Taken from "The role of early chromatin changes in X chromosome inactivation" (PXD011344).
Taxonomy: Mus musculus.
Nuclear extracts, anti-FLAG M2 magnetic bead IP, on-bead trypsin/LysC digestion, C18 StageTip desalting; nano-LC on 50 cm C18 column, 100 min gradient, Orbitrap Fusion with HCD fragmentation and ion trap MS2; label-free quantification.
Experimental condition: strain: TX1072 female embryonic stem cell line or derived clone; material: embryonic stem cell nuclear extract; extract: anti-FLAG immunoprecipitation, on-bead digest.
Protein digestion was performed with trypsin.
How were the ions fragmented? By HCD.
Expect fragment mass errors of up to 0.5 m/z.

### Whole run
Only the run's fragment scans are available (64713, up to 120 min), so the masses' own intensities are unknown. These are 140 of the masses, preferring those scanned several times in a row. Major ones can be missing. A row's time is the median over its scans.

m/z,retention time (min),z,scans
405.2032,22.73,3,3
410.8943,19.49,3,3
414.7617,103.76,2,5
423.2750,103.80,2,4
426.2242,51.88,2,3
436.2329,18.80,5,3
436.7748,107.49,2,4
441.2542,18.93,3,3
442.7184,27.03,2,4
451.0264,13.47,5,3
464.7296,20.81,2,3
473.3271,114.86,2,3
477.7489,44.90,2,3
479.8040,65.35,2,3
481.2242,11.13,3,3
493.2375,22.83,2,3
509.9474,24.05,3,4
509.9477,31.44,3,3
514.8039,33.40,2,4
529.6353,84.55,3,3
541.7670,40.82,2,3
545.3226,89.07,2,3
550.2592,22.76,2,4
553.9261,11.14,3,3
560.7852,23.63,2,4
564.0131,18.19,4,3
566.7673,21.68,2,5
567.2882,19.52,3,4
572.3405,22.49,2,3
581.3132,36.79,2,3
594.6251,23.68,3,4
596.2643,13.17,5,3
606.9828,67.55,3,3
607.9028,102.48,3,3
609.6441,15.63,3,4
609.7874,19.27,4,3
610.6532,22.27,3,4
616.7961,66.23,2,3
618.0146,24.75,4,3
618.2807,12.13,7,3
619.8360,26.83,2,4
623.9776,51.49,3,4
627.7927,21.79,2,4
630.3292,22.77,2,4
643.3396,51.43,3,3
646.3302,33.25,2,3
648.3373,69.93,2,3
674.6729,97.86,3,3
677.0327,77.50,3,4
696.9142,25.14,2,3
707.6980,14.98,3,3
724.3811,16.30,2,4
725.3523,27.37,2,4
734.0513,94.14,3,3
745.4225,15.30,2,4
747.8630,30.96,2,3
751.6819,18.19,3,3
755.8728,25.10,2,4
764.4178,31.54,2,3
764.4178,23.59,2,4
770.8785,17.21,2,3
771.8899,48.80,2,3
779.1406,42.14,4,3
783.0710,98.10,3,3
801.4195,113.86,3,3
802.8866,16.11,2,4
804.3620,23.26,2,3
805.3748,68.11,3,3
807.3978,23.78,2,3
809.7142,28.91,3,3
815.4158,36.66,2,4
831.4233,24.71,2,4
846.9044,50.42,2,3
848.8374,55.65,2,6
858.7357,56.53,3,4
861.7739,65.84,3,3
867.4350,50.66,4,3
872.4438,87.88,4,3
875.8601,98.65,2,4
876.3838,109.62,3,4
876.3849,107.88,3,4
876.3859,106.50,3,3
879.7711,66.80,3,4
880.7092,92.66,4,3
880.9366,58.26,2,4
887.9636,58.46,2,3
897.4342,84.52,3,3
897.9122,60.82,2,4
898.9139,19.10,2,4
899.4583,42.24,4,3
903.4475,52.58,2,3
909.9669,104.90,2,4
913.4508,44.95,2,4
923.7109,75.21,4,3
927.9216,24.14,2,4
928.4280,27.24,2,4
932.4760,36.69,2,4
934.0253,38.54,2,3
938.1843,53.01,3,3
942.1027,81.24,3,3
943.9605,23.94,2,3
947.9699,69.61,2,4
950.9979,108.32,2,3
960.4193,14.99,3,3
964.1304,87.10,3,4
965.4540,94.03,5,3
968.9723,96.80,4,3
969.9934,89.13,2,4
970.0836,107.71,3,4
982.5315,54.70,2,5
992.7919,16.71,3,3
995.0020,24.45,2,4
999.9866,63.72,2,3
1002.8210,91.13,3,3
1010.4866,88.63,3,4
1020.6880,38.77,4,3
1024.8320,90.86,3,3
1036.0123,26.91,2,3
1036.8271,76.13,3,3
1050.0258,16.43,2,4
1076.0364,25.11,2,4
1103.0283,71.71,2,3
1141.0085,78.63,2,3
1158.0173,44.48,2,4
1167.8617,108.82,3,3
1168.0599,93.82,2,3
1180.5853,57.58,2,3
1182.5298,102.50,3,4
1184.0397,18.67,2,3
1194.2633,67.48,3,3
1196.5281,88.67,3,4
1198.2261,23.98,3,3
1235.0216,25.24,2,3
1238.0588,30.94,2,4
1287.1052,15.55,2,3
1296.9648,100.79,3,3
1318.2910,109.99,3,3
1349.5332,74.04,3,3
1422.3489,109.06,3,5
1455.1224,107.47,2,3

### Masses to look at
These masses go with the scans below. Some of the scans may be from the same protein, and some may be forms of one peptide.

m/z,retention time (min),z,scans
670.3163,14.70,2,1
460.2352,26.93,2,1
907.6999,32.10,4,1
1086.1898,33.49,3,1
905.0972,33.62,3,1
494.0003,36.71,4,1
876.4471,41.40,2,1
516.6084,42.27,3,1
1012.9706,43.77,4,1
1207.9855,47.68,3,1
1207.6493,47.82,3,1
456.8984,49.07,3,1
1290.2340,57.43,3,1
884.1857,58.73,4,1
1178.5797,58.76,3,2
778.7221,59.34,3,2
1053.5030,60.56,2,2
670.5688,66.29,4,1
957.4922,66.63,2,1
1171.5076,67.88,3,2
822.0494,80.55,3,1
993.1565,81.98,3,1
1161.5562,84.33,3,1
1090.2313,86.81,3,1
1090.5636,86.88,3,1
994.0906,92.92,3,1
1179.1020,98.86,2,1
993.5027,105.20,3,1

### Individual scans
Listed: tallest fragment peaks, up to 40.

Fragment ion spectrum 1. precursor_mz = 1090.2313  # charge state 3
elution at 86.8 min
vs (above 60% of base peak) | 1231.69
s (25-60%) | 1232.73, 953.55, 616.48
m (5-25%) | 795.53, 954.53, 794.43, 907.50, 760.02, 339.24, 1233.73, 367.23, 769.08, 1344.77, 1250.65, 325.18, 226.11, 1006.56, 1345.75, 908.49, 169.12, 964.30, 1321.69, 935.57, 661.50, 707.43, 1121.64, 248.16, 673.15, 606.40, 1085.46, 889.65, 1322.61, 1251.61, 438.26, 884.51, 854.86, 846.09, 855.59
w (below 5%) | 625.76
What each peak is: 248.16 y2; 606.40 y6; 707.43 y7; 794.43 y8; 907.50 y9; 1006.56 y10; 1231.69 y12; 616.48 y12^2+; 1344.77 y13; 673.15 y13^2+; 367.23 b4; 953.55 b10; 1121.64 b12; 1250.65 b13; 1321.69 b14; 661.50 b14^2+; 769.08 b16^2+; 854.86 b18^2+; 935.57 b10-18; 760.02 b16-18^2+; 795.53 b17-18^2+; 846.09 b18-18^2+; 339.24 a4; 908.49 y9 isotope; 954.53 b10 isotope; 1232.73 y12 isotope; 1251.61 b13 isotope; 1322.61 b14 isotope; 1345.75 y13 isotope
Assignment: LGPVPSATTEPAEAQSATSELPQVLSTSTGLTK (prob. 0.90)
From: a variant or close relative of RNA-binding protein 26 (Rbm26, Q6NZN0)

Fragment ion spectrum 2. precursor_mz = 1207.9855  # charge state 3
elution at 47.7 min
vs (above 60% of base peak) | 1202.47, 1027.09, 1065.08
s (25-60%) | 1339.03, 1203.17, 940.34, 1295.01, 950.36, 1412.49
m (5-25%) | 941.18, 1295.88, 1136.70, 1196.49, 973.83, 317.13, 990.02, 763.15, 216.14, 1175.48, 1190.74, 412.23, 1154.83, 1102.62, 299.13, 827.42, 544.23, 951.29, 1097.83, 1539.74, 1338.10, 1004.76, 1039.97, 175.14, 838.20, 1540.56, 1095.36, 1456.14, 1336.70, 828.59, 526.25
What each peak is: 175.14 y1; 827.42 y14^2+; 940.34 y16^2+; 1004.76 y17^2+; 1154.83 y20^2+; 1295.01 y23^2+; 1339.03 y24^2+; 1412.49 y25^2+; 1456.14 y26^2+; 1539.74 y28^2+; 1027.09 y28^3+; 1065.08 y29^3+; 1136.70 y31^3+; 216.14 b2; 317.13 b3; 544.23 b5; 1097.83 b21^2+; 1095.36 y19-18^2+; 299.13 b3-18; 412.23 b4-18; 526.25 b5-18; 1102.62 a11 or y30^3+
Assignment: SQTLNPASFSPLATQAKPEKPSTLQ[+0.9840]RPQETVIR (prob. 0.35); or SQTLNPASFSPLATQAKPEKPSTLQRPQ[+0.9840]ETVIR (prob. 0.30); or SQTLNPASFSPLATQAKPEKPSTLQRPQETVIR at M+1 (prob. 0.10); or something unlisted (prob. 0.25)
From: Afadin (Afdn, Q9QZQ1), if the peptide is right

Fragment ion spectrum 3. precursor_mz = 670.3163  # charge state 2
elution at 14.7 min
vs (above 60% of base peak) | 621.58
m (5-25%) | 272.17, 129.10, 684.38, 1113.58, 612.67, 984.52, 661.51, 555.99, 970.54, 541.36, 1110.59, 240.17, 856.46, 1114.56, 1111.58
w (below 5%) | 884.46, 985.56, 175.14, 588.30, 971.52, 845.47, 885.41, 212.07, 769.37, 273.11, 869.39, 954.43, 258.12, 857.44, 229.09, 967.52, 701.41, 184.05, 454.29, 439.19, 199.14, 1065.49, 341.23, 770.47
What each peak is: 175.14 y1; 272.17 y2; 258.12 b2; 1065.49 y11-17; 240.17 b2-18; 661.51 parent-18^2+
Assignment: QEQEAGEGAAPPR (prob. 0.90)
From: F-box only protein 31 (Fbxo31, Q3TQF0)

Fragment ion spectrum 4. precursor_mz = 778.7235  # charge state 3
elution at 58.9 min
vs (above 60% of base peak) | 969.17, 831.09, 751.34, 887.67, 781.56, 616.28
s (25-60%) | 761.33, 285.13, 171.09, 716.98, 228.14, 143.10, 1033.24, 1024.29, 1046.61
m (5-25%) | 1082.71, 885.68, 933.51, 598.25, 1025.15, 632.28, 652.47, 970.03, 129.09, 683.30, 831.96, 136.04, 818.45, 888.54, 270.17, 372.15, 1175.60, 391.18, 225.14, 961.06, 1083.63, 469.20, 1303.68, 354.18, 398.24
What each peak is: 818.45 y7; 933.51 y8; 1046.61 y9; 1175.60 y10; 1303.68 y12; 652.47 y12^2+; 716.98 y13^2+; 781.56 y14^2+; 831.09 y15^2+; 887.67 y16^2+; 969.17 y17^2+; 1033.24 y18^2+; 1082.71 y19^2+; 171.09 b2; 270.17 b3; 398.24 b4; 1024.29 y18-18^2+; 143.10 a2; 136.04 immonium Y
Assignment: AVVQYLVEEGAEIDQTDKNGR (prob. 0.99)
From: Protein TANC1 (Tanc1, Q0VGY8)

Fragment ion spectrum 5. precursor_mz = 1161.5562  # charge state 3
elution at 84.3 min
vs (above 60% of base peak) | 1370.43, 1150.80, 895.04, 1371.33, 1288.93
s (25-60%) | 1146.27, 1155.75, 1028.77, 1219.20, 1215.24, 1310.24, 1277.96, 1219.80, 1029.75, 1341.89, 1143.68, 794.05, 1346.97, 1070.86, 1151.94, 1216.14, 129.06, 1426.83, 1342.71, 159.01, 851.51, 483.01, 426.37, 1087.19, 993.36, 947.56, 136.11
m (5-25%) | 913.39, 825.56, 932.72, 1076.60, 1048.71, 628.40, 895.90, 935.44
What each peak is: 947.56 y16^2+; 1028.77 y17^2+; 1150.80 y20^2+; 1215.24 y21^2+; 1288.93 y22^2+; 1370.43 y23^2+; 1426.83 y24^2+; 136.11 immonium Y; 159.01 immonium W
Assignment: SPGTWTIYFEGADYESHLMRENAELAQPLR at M+1 (prob. 0.85); or something unlisted (prob. 0.15)
From: Afadin (Afdn, Q9QZQ1)

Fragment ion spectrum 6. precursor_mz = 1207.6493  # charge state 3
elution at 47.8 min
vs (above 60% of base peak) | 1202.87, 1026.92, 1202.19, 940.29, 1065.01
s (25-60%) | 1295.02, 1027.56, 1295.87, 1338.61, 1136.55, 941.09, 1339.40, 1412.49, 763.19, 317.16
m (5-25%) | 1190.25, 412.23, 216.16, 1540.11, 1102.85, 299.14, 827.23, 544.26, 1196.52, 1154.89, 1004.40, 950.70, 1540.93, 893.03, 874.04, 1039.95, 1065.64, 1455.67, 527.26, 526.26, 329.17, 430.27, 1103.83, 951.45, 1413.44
What each peak is: 763.19 y13^2+; 827.23 y14^2+; 940.29 y16^2+; 1004.40 y17^2+; 1295.02 y23^2+; 1338.61 y24^2+; 1455.67 y26^2+; 1026.92 y28^3+; 1065.01 y29^3+; 216.16 b2; 317.16 b3; 430.27 b4; 544.26 b5; 299.14 b3-18; 412.23 b4-18; 526.26 b5-18; 527.26 b5-17; 1039.95 y18^2+ or b20-18^2+
Assignment: SQTLNPASFSPLATQAKPEKPSTLQRPQETVIR (prob. 0.90)
From: Afadin (Afdn, Q9QZQ1)

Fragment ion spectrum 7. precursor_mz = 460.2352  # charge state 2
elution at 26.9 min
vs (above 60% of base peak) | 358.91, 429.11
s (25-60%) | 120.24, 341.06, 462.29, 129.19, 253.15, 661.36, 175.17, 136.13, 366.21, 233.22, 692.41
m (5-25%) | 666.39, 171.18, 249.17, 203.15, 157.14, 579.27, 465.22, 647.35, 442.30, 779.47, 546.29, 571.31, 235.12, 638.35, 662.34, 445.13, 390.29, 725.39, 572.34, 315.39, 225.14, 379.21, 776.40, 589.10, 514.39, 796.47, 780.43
What each peak is: 120.24 y1; 579.27 y5; 666.39 y6; 341.06 b3; 442.30 b4; 203.15 y2-18; 129.19 a1
Assignment: RPSTAWTT (prob. 0.65); or something unlisted (prob. 0.35)
From: Isoform 2 of Protein dispatched homolog 2 (Disp2, Q8CIP5-2), if the peptide is right

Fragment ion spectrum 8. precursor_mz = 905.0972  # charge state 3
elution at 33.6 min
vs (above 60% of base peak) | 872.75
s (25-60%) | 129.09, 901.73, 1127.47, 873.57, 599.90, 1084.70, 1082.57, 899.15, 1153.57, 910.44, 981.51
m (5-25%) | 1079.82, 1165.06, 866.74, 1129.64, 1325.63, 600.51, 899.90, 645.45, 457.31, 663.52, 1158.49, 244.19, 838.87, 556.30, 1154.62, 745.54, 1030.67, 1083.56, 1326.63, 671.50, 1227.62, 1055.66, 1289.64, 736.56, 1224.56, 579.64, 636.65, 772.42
What each peak is: 244.19 y2; 910.44 y8; 981.51 y9; 1082.57 y10; 1153.57 y11; 1224.56 y12; 1325.63 y13; 663.52 y13^2+; 1079.82 y21^2+; 457.31 b4; 556.30 b5; 671.50 b6; 772.42 b7; 1158.49 b11; 579.64 b11^2+; 1289.64 b12; 645.45 b12^2+; 745.54 b14^2+; 866.74 b17^2+; 129.09 y1-18; 1055.66 y11-98; 736.56 b14-18^2+; 1030.67 y21-98^2+ or b9; 872.75 parent-98^3+; 899.15 parent-18^3+; 1154.62 y11 isotope; 1326.63 y13 isotope
Assignment: AEKQVDTEEAGMVTAATASNVKAS[+79.9663]PK (prob. 0.70); or AEKQVDTEEAGMVTAATAS[+79.9663]NVKASPK (prob. 0.05); or something unlisted (prob. 0.25)
From: PC4 and SFRS1-interacting protein (Psip1, Q99JF8), if the peptide is right

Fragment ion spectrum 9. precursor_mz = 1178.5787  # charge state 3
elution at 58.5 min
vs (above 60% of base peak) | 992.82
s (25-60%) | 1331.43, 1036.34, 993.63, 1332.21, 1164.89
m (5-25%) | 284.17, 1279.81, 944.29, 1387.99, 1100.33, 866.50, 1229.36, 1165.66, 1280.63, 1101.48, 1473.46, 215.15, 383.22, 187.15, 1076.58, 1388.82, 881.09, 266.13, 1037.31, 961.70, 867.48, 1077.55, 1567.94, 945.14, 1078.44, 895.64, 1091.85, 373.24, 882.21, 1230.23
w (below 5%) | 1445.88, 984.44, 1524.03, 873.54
What each peak is: 866.50 y7; 1076.58 y9; 895.64 y15^2+; 944.29 y16^2+; 992.82 y17^2+; 1036.34 y18^2+; 1100.33 y19^2+; 1164.89 y20^2+; 1229.36 y21^2+; 1279.81 y22^2+; 1331.43 y23^2+; 1387.99 y24^2+; 1473.46 y26^2+; 1524.03 y27^2+; 215.15 b2; 873.54 b9; 961.70 y8-18; 284.17 b3-18; 383.22 b4-18; 187.15 a2; 373.24 a4; 867.48 y7 isotope
Assignment: ITSVSTGNLCTEEQSPPPRPEAYPIPTQTYTR (prob. 0.90)
From: Afadin (Afdn, Q9QZQ1)

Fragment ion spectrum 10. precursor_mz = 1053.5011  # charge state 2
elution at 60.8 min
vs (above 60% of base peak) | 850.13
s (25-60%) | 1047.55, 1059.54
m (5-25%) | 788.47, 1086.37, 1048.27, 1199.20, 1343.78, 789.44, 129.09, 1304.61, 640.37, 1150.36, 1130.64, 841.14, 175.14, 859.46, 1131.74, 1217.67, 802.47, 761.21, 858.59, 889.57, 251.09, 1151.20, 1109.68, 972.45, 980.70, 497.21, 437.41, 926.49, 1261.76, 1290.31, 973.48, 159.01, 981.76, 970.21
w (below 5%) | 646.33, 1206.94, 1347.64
What each peak is: 175.14 y1; 497.21 y4; 788.47 y7; 859.46 y8; 1059.54 y10; 1130.64 y11; 1217.67 y12; 1304.61 y13; 850.13 y17^2+; 802.47 b7; 889.57 b8; 1047.55 b10; 841.14 y17-18^2+; 251.09 a2; 789.44 y7 isotope; 1131.74 y11 isotope
Assignment: DYEPPSLSSAPCAPPPPPQR (prob. 0.90)
From: Afadin (Afdn, Q9QZQ1)

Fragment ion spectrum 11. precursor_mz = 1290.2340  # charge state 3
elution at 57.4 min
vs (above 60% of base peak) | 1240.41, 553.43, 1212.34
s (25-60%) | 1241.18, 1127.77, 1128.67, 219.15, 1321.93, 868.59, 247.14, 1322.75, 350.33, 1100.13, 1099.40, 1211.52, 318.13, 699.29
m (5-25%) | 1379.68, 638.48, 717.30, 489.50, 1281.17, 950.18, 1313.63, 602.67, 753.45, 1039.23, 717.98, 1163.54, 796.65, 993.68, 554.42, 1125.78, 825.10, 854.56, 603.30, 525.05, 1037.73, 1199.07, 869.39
What each peak is: 699.29 y6; 350.33 y6^2+; 489.50 y8^2+; 525.05 y9^2+; 553.43 y10^2+; 602.67 y11^2+; 638.48 y12^2+; 717.30 y14^2+; 796.65 y16^2+; 825.10 y17^2+; 868.59 y18^2+; 950.18 y19^2+; 993.68 y20^2+; 1099.40 y22^2+; 1127.77 y23^2+; 1163.54 y24^2+; 1211.52 y25^2+; 1240.41 y26^2+; 1321.93 y27^2+; 247.14 b2; 318.13 b3; 854.56 b7; 219.15 a2
Assignment: FVAYDEEEEDYGPAGPNSYSGSAGTAVGAYDAPREAR (prob. 0.99)
From: Afadin (Afdn, Q9QZQ1)

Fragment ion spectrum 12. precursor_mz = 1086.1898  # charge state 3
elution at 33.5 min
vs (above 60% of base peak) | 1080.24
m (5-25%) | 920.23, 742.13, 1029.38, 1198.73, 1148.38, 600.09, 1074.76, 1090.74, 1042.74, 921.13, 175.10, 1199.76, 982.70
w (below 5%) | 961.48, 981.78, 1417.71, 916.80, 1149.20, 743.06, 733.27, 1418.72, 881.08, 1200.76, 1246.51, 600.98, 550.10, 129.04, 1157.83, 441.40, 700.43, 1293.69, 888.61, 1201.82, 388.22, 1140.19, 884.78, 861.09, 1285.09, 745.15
What each peak is: 742.13 y11^2+; 920.23 y15^2+; 1090.74 y18^2+; 1148.38 y19^2+; 388.22 b4; 961.48 b9; 1417.71 b13; 1080.24 parent-18^3+; 1418.72 b13 isotope
Assignment: SSGRYHSADDILDAGLDQQQRPQYIHER at M+1 (prob. 0.90)
From: Protein Shroom2 (Shroom2, A2ALU4)

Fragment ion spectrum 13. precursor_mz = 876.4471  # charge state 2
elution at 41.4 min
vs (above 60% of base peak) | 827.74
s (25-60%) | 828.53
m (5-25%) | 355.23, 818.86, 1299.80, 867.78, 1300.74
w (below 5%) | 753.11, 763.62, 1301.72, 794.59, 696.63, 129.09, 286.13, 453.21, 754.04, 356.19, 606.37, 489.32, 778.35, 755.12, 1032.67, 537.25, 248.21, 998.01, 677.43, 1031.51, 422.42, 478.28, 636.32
What each peak is: none
Assignment: no peptide assigned

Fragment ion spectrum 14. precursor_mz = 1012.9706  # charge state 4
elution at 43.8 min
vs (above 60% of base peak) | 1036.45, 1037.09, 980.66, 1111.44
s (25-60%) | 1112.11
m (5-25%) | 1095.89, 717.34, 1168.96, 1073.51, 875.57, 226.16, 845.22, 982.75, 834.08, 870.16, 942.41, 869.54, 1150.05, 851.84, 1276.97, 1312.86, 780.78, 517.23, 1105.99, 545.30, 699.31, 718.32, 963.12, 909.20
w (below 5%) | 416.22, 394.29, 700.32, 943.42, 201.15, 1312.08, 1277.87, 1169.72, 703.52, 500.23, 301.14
What each peak is: 703.52 y6; 982.75 y19^2+; 1095.89 y21^2+; 1276.97 y25^2+; 851.84 y25^3+; 1312.08 y26^2+; 875.57 y26^3+; 1036.45 y31^3+; 1111.44 y33^3+; 1168.96 y35^3+; 201.15 b2; 545.30 b5; 717.34 b7; 942.41 b9; 699.31 b7-18; 517.23 a5; 869.54 y17^2+ or y26-18^3+; 718.32 b7 isotope; 943.42 b9 isotope
Assignment: AETDQGDPQPAPCDAPAGHPEPEPPARAPTASADSELNLK at M+1 (prob. 0.80); or AETDQGDPQ[+0.9840]PAPCDAPAGHPEPEPPARAPTASADSELNLK (prob. 0.05); or something unlisted (prob. 0.15)
From: EF-hand domain-containing protein D1 (Efhd1, Q9D4J1)

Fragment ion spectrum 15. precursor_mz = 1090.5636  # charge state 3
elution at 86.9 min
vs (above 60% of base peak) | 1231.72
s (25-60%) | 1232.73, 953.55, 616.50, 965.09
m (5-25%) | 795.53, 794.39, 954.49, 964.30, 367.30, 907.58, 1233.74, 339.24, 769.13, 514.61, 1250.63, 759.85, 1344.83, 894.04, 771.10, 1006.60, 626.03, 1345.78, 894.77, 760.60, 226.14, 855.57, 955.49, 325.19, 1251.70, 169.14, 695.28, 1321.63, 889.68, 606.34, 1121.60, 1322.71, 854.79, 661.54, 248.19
What each peak is: 248.19 y2; 606.34 y6; 794.39 y8; 907.58 y9; 1006.60 y10; 1231.72 y12; 616.50 y12^2+; 1344.83 y13; 367.30 b4; 953.55 b10; 1121.60 b12; 1250.63 b13; 626.03 b13^2+; 1321.63 b14; 661.54 b14^2+; 769.13 b16^2+; 854.79 b18^2+; 759.85 b16-18^2+; 795.53 b17-18^2+; 339.24 a4; 954.49 b10 isotope; 1232.73 y12 isotope; 1251.70 b13 isotope; 1322.71 b14 isotope; 1345.78 y13 isotope
Assignment: LGPVPSATTEPAEAQSATSELPQVLSTSTGLTK at M+1 (prob. 0.85); or something unlisted (prob. 0.15)
From: a variant or close relative of RNA-binding protein 26 (Rbm26, Q6NZN0)

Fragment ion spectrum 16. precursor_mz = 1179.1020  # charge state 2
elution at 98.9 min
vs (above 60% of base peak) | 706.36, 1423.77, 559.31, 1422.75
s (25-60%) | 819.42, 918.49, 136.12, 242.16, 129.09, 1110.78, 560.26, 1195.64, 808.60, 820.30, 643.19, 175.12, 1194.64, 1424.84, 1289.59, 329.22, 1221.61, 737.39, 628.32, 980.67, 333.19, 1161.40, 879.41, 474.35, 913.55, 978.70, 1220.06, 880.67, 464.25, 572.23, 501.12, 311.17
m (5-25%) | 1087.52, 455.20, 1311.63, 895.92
What each peak is: 175.12 y1; 333.19 y3; 559.31 y5; 706.36 y6; 819.42 y7; 918.49 y8; 1194.64 y10; 1422.75 y12; 242.16 b2; 329.22 b3; 311.17 b3-18; 474.35 b4-18; 464.25 a4; 136.12 immonium Y; 560.26 y5 isotope; 820.30 y7 isotope; 1423.77 y12 isotope
Assignment: LQSYVNAGTPMYLVIFPEGTR at M+1 (prob. 0.70); or LQSYVN[+0.9840]AGTPMYLVIFPEGTR (prob. 0.20); or something unlisted (prob. 0.10)
From: 1-acyl-sn-glycerol-3-phosphate acyltransferase epsilon (Agpat5, Q9D1E8)

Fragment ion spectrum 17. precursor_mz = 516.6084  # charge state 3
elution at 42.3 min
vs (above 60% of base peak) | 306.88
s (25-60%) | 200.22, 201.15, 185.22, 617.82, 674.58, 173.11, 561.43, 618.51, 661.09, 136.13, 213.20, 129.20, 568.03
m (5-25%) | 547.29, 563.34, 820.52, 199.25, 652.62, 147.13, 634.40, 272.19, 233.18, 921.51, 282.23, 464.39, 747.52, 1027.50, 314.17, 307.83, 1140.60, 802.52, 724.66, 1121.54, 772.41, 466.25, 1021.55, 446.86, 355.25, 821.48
What each peak is: 147.13 y1; 820.52 y6; 921.51 y7; 1121.54 y9; 617.82 y10^2+; 674.58 y11^2+; 129.20 y1-18; 355.25 b7-18^2+; 173.11 a2; 314.17 b3 or b6^2+; 561.43 y4 or y9^2+; 821.48 y6 isotope
Assignment: AELLSLTQMEREK (prob. 0.99)
From: Zinc finger protein RFP (Trim27, Q62158)

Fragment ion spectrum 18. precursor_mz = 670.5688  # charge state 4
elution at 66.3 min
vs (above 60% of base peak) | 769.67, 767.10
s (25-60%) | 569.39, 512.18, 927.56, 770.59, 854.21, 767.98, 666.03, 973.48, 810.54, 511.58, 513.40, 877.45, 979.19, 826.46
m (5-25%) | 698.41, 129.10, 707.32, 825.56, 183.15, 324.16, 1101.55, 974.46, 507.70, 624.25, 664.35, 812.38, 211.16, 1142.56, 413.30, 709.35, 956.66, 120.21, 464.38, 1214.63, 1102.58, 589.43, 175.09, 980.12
What each peak is: 175.09 y1; 707.32 y6; 877.45 y8; 767.10 y14^2+; 810.54 y15^2+; 854.21 y16^2+; 927.56 y17^2+; 979.19 y18^2+; 624.25 b6; 826.46 b8; 973.48 b9; 709.35 y13-18^2+; 666.03 parent-18^4+; 120.21 immonium F; 974.46 b9 isotope
Assignment: SKGFGFVCFSSPEEATKAVTEMNGR (prob. 0.90)
From: Polyadenylate-binding protein 1 (Pabpc1, P29341) (or a close relative)

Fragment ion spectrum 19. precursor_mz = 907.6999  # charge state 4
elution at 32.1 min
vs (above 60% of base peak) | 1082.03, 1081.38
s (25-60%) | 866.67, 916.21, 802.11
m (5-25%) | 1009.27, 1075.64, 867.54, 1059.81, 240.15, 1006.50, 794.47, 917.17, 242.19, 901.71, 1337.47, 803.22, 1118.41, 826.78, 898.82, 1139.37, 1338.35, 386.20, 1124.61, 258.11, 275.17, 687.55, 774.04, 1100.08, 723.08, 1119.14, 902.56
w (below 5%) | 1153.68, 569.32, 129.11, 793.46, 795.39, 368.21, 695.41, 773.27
What each peak is: 687.55 y14^2+; 723.08 y15^2+; 773.27 y16^2+; 802.11 y17^2+; 866.67 y18^2+; 916.21 y19^2+; 1009.27 y20^2+; 1059.81 y21^2+; 1337.47 y27^2+; 1006.50 y31^3+; 1081.38 y33^3+; 258.11 b3; 386.20 b4; 242.19 b5^2+; 898.82 b18^2+; 240.15 b3-18; 368.21 b4-18; 1124.61 a12; 1075.64 y33-18^3+ or y33-17^3+
Assignment: GSLQPQSGAKPTQASATWVEGTASTRPPSSSTGPGSR at M+1 (prob. 0.35); or something unlisted (prob. 0.65)
From: Zinc finger protein 219 (Znf219, Q6IQX8), if the peptide is right

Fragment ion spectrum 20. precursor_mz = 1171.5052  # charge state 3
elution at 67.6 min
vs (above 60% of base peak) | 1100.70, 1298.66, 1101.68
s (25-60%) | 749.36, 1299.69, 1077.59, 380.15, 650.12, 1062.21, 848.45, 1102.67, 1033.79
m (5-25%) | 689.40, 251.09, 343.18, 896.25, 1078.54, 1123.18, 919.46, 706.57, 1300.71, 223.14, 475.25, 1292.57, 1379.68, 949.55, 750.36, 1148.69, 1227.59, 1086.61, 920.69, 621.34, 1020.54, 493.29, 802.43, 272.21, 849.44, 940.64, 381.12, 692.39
Relative to scan 11, the neutral mass is about 356.19 Da lighter. Shifted by that mass, divided by the ion's charge: scan 11's y6 to 343.18 (y3 here), y23^2+ to 949.55 (y20^2+ here), y25^2+ to 1033.79 (y22^2+ here), y26^2+ to 1062.21 (y23^2+ here).
What each peak is: 272.21 y2; 343.18 y3; 621.34 y5; 692.39 y6; 749.36 y7; 848.45 y8; 919.46 y9; 1020.54 y10; 1077.59 y11; 1148.69 y12; 1292.57 y14; 1379.68 y15; 949.55 y20^2+; 1033.79 y22^2+; 1062.21 y23^2+; 1227.59 b10; 940.64 y20-18^2+; 750.36 y7 isotope; 849.44 y8 isotope; 1078.54 y11 isotope
Assignment: FVAYDEEEEDYGPAGPNSYSGSAGTAVGAYDAPR (prob. 0.99)
From: Afadin (Afdn, Q9QZQ1)

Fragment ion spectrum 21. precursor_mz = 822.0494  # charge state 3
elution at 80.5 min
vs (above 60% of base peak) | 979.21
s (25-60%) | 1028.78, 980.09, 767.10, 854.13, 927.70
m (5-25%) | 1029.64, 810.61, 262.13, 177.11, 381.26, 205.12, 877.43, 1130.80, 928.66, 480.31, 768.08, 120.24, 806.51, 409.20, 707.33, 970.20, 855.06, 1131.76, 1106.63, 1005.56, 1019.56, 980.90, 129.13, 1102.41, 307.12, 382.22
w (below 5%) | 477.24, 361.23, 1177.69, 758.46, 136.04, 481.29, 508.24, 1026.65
Compared with scan 18, this peptide measures about 215.12 Da lighter. The peaks in common include scan 18's y6, y8, y14^2+, y15^2+, y16^2+, y17^2+ and y18^2+. Shifted by that mass: that scan's b6 to 409.20 (b4 here).
What each peak is: 477.24 y4; 707.33 y6; 806.51 y7; 877.43 y8; 1005.56 y9; 1106.63 y10; 1177.69 y11; 767.10 y14^2+; 810.61 y15^2+; 854.13 y16^2+; 927.70 y17^2+; 979.21 y18^2+; 1028.78 y19^2+; 1130.80 y21^2+; 205.12 b2; 262.13 b3; 409.20 b4; 508.24 b5; 970.20 y18-18^2+; 1019.56 y19-18^2+; 177.11 a2; 381.26 a4; 480.31 a5; 120.24 immonium F
Assignment: GFGFVCFSSPEEATKAVTEMNGR (prob. 0.99)
From: Polyadenylate-binding protein 1 (Pabpc1, P29341) (or a close relative)

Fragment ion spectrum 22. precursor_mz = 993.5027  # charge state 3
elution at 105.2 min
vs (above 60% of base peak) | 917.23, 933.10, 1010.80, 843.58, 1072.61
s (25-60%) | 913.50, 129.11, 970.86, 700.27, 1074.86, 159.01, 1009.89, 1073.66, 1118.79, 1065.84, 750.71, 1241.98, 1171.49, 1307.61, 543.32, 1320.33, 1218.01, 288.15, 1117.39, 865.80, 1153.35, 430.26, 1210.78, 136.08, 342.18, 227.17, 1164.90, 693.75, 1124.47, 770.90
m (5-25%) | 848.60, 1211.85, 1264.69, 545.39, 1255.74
What each peak is: none
Assignment: none found

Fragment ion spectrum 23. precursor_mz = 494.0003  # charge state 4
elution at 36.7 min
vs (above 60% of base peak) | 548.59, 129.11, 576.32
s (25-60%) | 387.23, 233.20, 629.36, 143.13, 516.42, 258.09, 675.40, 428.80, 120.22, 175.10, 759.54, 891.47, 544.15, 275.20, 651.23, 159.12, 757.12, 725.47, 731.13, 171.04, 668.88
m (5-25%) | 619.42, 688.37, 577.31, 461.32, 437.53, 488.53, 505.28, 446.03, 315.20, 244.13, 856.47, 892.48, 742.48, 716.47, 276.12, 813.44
What each peak is: 275.20 y2; 461.32 y4; 576.32 y5; 675.40 y6; 891.47 y8; 759.54 y14^2+; 171.04 b2; 757.12 b14^2+; 129.11 y1-18; 143.13 a2; 159.12 immonium W; 577.31 y5 isotope; 892.48 y8 isotope
Assignment: VAWVSHDSTVCLVDADKK (prob. 0.90)
From: Actin-related protein 2/3 complex subunit 1B (Arpc1b, Q9WV32)

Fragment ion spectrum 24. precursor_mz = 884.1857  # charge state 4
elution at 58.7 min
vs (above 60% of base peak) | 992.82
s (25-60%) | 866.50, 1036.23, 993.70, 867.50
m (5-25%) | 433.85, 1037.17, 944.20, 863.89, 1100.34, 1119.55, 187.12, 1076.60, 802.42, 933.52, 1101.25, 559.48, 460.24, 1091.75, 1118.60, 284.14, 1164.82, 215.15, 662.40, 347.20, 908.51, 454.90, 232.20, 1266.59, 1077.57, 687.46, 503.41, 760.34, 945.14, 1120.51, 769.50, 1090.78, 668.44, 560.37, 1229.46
Same neutral mass as scan 9, in a different charge state and at about the same time. Shared peaks include scan 9's b2, y7, y9, y16^2+, y17^2+, y18^2+, y19^2+ and y20^2+.
What each peak is: 668.44 y5; 769.50 y6; 866.50 y7; 433.85 y7^2+; 1076.60 y9; 944.20 y16^2+; 992.82 y17^2+; 1036.23 y18^2+; 1100.34 y19^2+; 1164.82 y20^2+; 215.15 b2; 760.34 b8; 284.14 b3-18; 863.89 b17-18^2+; 187.12 a2; 460.24 a5; 867.50 y7 isotope
Assignment: ITSVSTGNLCTEEQSPPPRPEAYPIPTQTYTR (prob. 0.90)
From: Afadin (Afdn, Q9QZQ1)

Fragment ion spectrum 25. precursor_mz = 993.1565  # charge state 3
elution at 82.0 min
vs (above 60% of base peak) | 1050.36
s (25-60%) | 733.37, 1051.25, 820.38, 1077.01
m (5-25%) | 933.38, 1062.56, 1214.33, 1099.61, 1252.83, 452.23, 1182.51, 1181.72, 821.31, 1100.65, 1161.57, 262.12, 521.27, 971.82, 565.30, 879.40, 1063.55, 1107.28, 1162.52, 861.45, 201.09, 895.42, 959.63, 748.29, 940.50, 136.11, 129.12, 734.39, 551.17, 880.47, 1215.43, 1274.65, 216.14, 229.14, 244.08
What each peak is: 262.12 y2; 521.27 y5; 733.37 y7; 820.38 y8; 933.38 y9; 1062.56 y10; 1161.57 y11; 1274.65 y12; 1050.36 y19^2+; 1214.33 y23^2+; 244.08 b3; 551.17 b6; 879.40 b10; 748.29 b9-18; 861.45 b10-18; 216.14 a3; 136.11 immonium Y; 734.39 y7 isotope; 821.31 y8 isotope; 880.47 b10 isotope; 1063.55 y10 isotope; 1162.52 y11 isotope
Assignment: ADGSGYGSALPPEKLPYLVELSPDGSDSR (prob. 0.90)
From: a variant or close relative of Afadin (Afdn, Q9QZQ1)

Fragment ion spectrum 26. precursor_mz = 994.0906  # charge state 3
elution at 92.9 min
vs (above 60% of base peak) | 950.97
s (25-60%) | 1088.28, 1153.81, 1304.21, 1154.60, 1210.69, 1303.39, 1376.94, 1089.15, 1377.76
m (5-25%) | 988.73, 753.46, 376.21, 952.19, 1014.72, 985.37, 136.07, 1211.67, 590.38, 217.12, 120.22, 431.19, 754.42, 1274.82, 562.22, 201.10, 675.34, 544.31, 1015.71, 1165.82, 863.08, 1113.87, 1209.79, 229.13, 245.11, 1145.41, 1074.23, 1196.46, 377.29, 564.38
What each peak is: none
Assignment: no reliable match

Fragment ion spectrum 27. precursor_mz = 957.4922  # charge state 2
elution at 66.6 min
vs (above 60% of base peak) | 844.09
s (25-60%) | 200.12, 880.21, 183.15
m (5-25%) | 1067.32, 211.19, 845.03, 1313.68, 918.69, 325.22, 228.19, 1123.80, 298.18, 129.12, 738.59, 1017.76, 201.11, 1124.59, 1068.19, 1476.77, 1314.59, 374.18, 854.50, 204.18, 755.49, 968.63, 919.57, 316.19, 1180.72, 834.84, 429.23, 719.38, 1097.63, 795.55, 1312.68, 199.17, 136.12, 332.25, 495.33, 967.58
What each peak is: none
Assignment: none found

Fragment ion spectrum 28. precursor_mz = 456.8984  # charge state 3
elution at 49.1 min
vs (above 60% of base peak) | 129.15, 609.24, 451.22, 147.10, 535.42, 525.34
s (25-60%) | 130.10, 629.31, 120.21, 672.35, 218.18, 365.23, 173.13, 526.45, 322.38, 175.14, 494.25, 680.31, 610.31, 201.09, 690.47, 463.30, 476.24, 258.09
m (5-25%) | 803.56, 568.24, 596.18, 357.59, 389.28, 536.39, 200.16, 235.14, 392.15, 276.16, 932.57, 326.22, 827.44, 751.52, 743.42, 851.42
What each peak is: 147.10 y1; 218.18 y2; 365.23 y3; 494.25 y4; 609.24 y5; 680.31 y6; 827.44 y7; 357.59 y9^3+; 129.15 y1-18; 200.16 y2-18; 476.24 y4-18; 451.22 parent-18^3+; 120.21 immonium F; 610.31 y5 isotope
Assignment: QGLKDFADEFAK (prob. 0.99)
From: CBY1-interacting BAR domain-containing protein 1 (Cibar1, Q8BP22)

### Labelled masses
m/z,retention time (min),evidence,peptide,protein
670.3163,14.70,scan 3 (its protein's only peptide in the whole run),QEQEAGEGAAPPR,Fbxo31 (rests on one peptide)
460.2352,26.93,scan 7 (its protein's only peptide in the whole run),RPSTAWTT (uncertain),"Disp2, if the peptide is right (rests on one peptide)"
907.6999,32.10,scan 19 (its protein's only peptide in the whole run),GSLQPQSGAKPTQASATWVEGTASTRPPSSSTGPGSR at M+1 (only a guess),"Znf219, if the peptide is right (rests on one peptide)"
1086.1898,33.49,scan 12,SSGRYHSADDILDAGLDQQQRPQYIHER at M+1,Shroom2
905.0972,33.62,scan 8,AEKQVDTEEAGMVTAATASNVKAS[+79.9663]PK (uncertain),"Psip1, if the peptide is right"
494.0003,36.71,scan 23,VAWVSHDSTVCLVDADKK,Arpc1b
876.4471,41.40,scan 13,no label,-
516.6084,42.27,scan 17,AELLSLTQMEREK,Trim27
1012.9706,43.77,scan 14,AETDQGDPQPAPCDAPAGHPEPEPPARAPTASADSELNLK at M+1 (uncertain),Efhd1
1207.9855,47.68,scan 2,SQTLNPASFSPLATQAKPEKPSTLQ[+0.9840]RPQETVIR (only a guess),"Afdn, if the peptide is right"
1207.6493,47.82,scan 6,SQTLNPASFSPLATQAKPEKPSTLQRPQETVIR,Afdn
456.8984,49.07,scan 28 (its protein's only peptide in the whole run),QGLKDFADEFAK,Cibar1 (rests on one peptide)
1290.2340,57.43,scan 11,FVAYDEEEEDYGPAGPNSYSGSAGTAVGAYDAPREAR,Afdn
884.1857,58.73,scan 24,ITSVSTGNLCTEEQSPPPRPEAYPIPTQTYTR,Afdn
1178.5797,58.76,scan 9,ITSVSTGNLCTEEQSPPPRPEAYPIPTQTYTR,Afdn
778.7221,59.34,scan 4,AVVQYLVEEGAEIDQTDKNGR,Tanc1
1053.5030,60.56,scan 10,DYEPPSLSSAPCAPPPPPQR,Afdn
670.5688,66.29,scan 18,SKGFGFVCFSSPEEATKAVTEMNGR,Pabpc1 (or a close relative)
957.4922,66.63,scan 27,no label,-
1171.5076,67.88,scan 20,FVAYDEEEEDYGPAGPNSYSGSAGTAVGAYDAPR,Afdn
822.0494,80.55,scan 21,GFGFVCFSSPEEATKAVTEMNGR,Pabpc1 (or a close relative)
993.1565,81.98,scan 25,ADGSGYGSALPPEKLPYLVELSPDGSDSR,a variant or close relative of Afdn
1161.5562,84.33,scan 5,SPGTWTIYFEGADYESHLMRENAELAQPLR at M+1,Afdn
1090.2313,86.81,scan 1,LGPVPSATTEPAEAQSATSELPQVLSTSTGLTK,a variant or close relative of Rbm26
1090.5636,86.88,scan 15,LGPVPSATTEPAEAQSATSELPQVLSTSTGLTK at M+1,a variant or close relative of Rbm26
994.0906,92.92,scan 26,no label,-
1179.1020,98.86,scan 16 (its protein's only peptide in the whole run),LQSYVNAGTPMYLVIFPEGTR at M+1 (uncertain),Agpat5 (rests on one peptide)
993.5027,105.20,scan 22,no label,-

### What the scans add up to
- Scans 5, 6, 9, 10, 11, 20, 24 and 25: 7 peptides of Afadin (Afdn, Q9QZQ1) or of its close relatives. Scan 2 may belong here too.
- Scans 18 and 21: 2 peptides of Polyadenylate-binding protein 1 (Pabpc1, P29341). These scans cover residues 332-356 of its 636 residues. Each could also come from a close relative.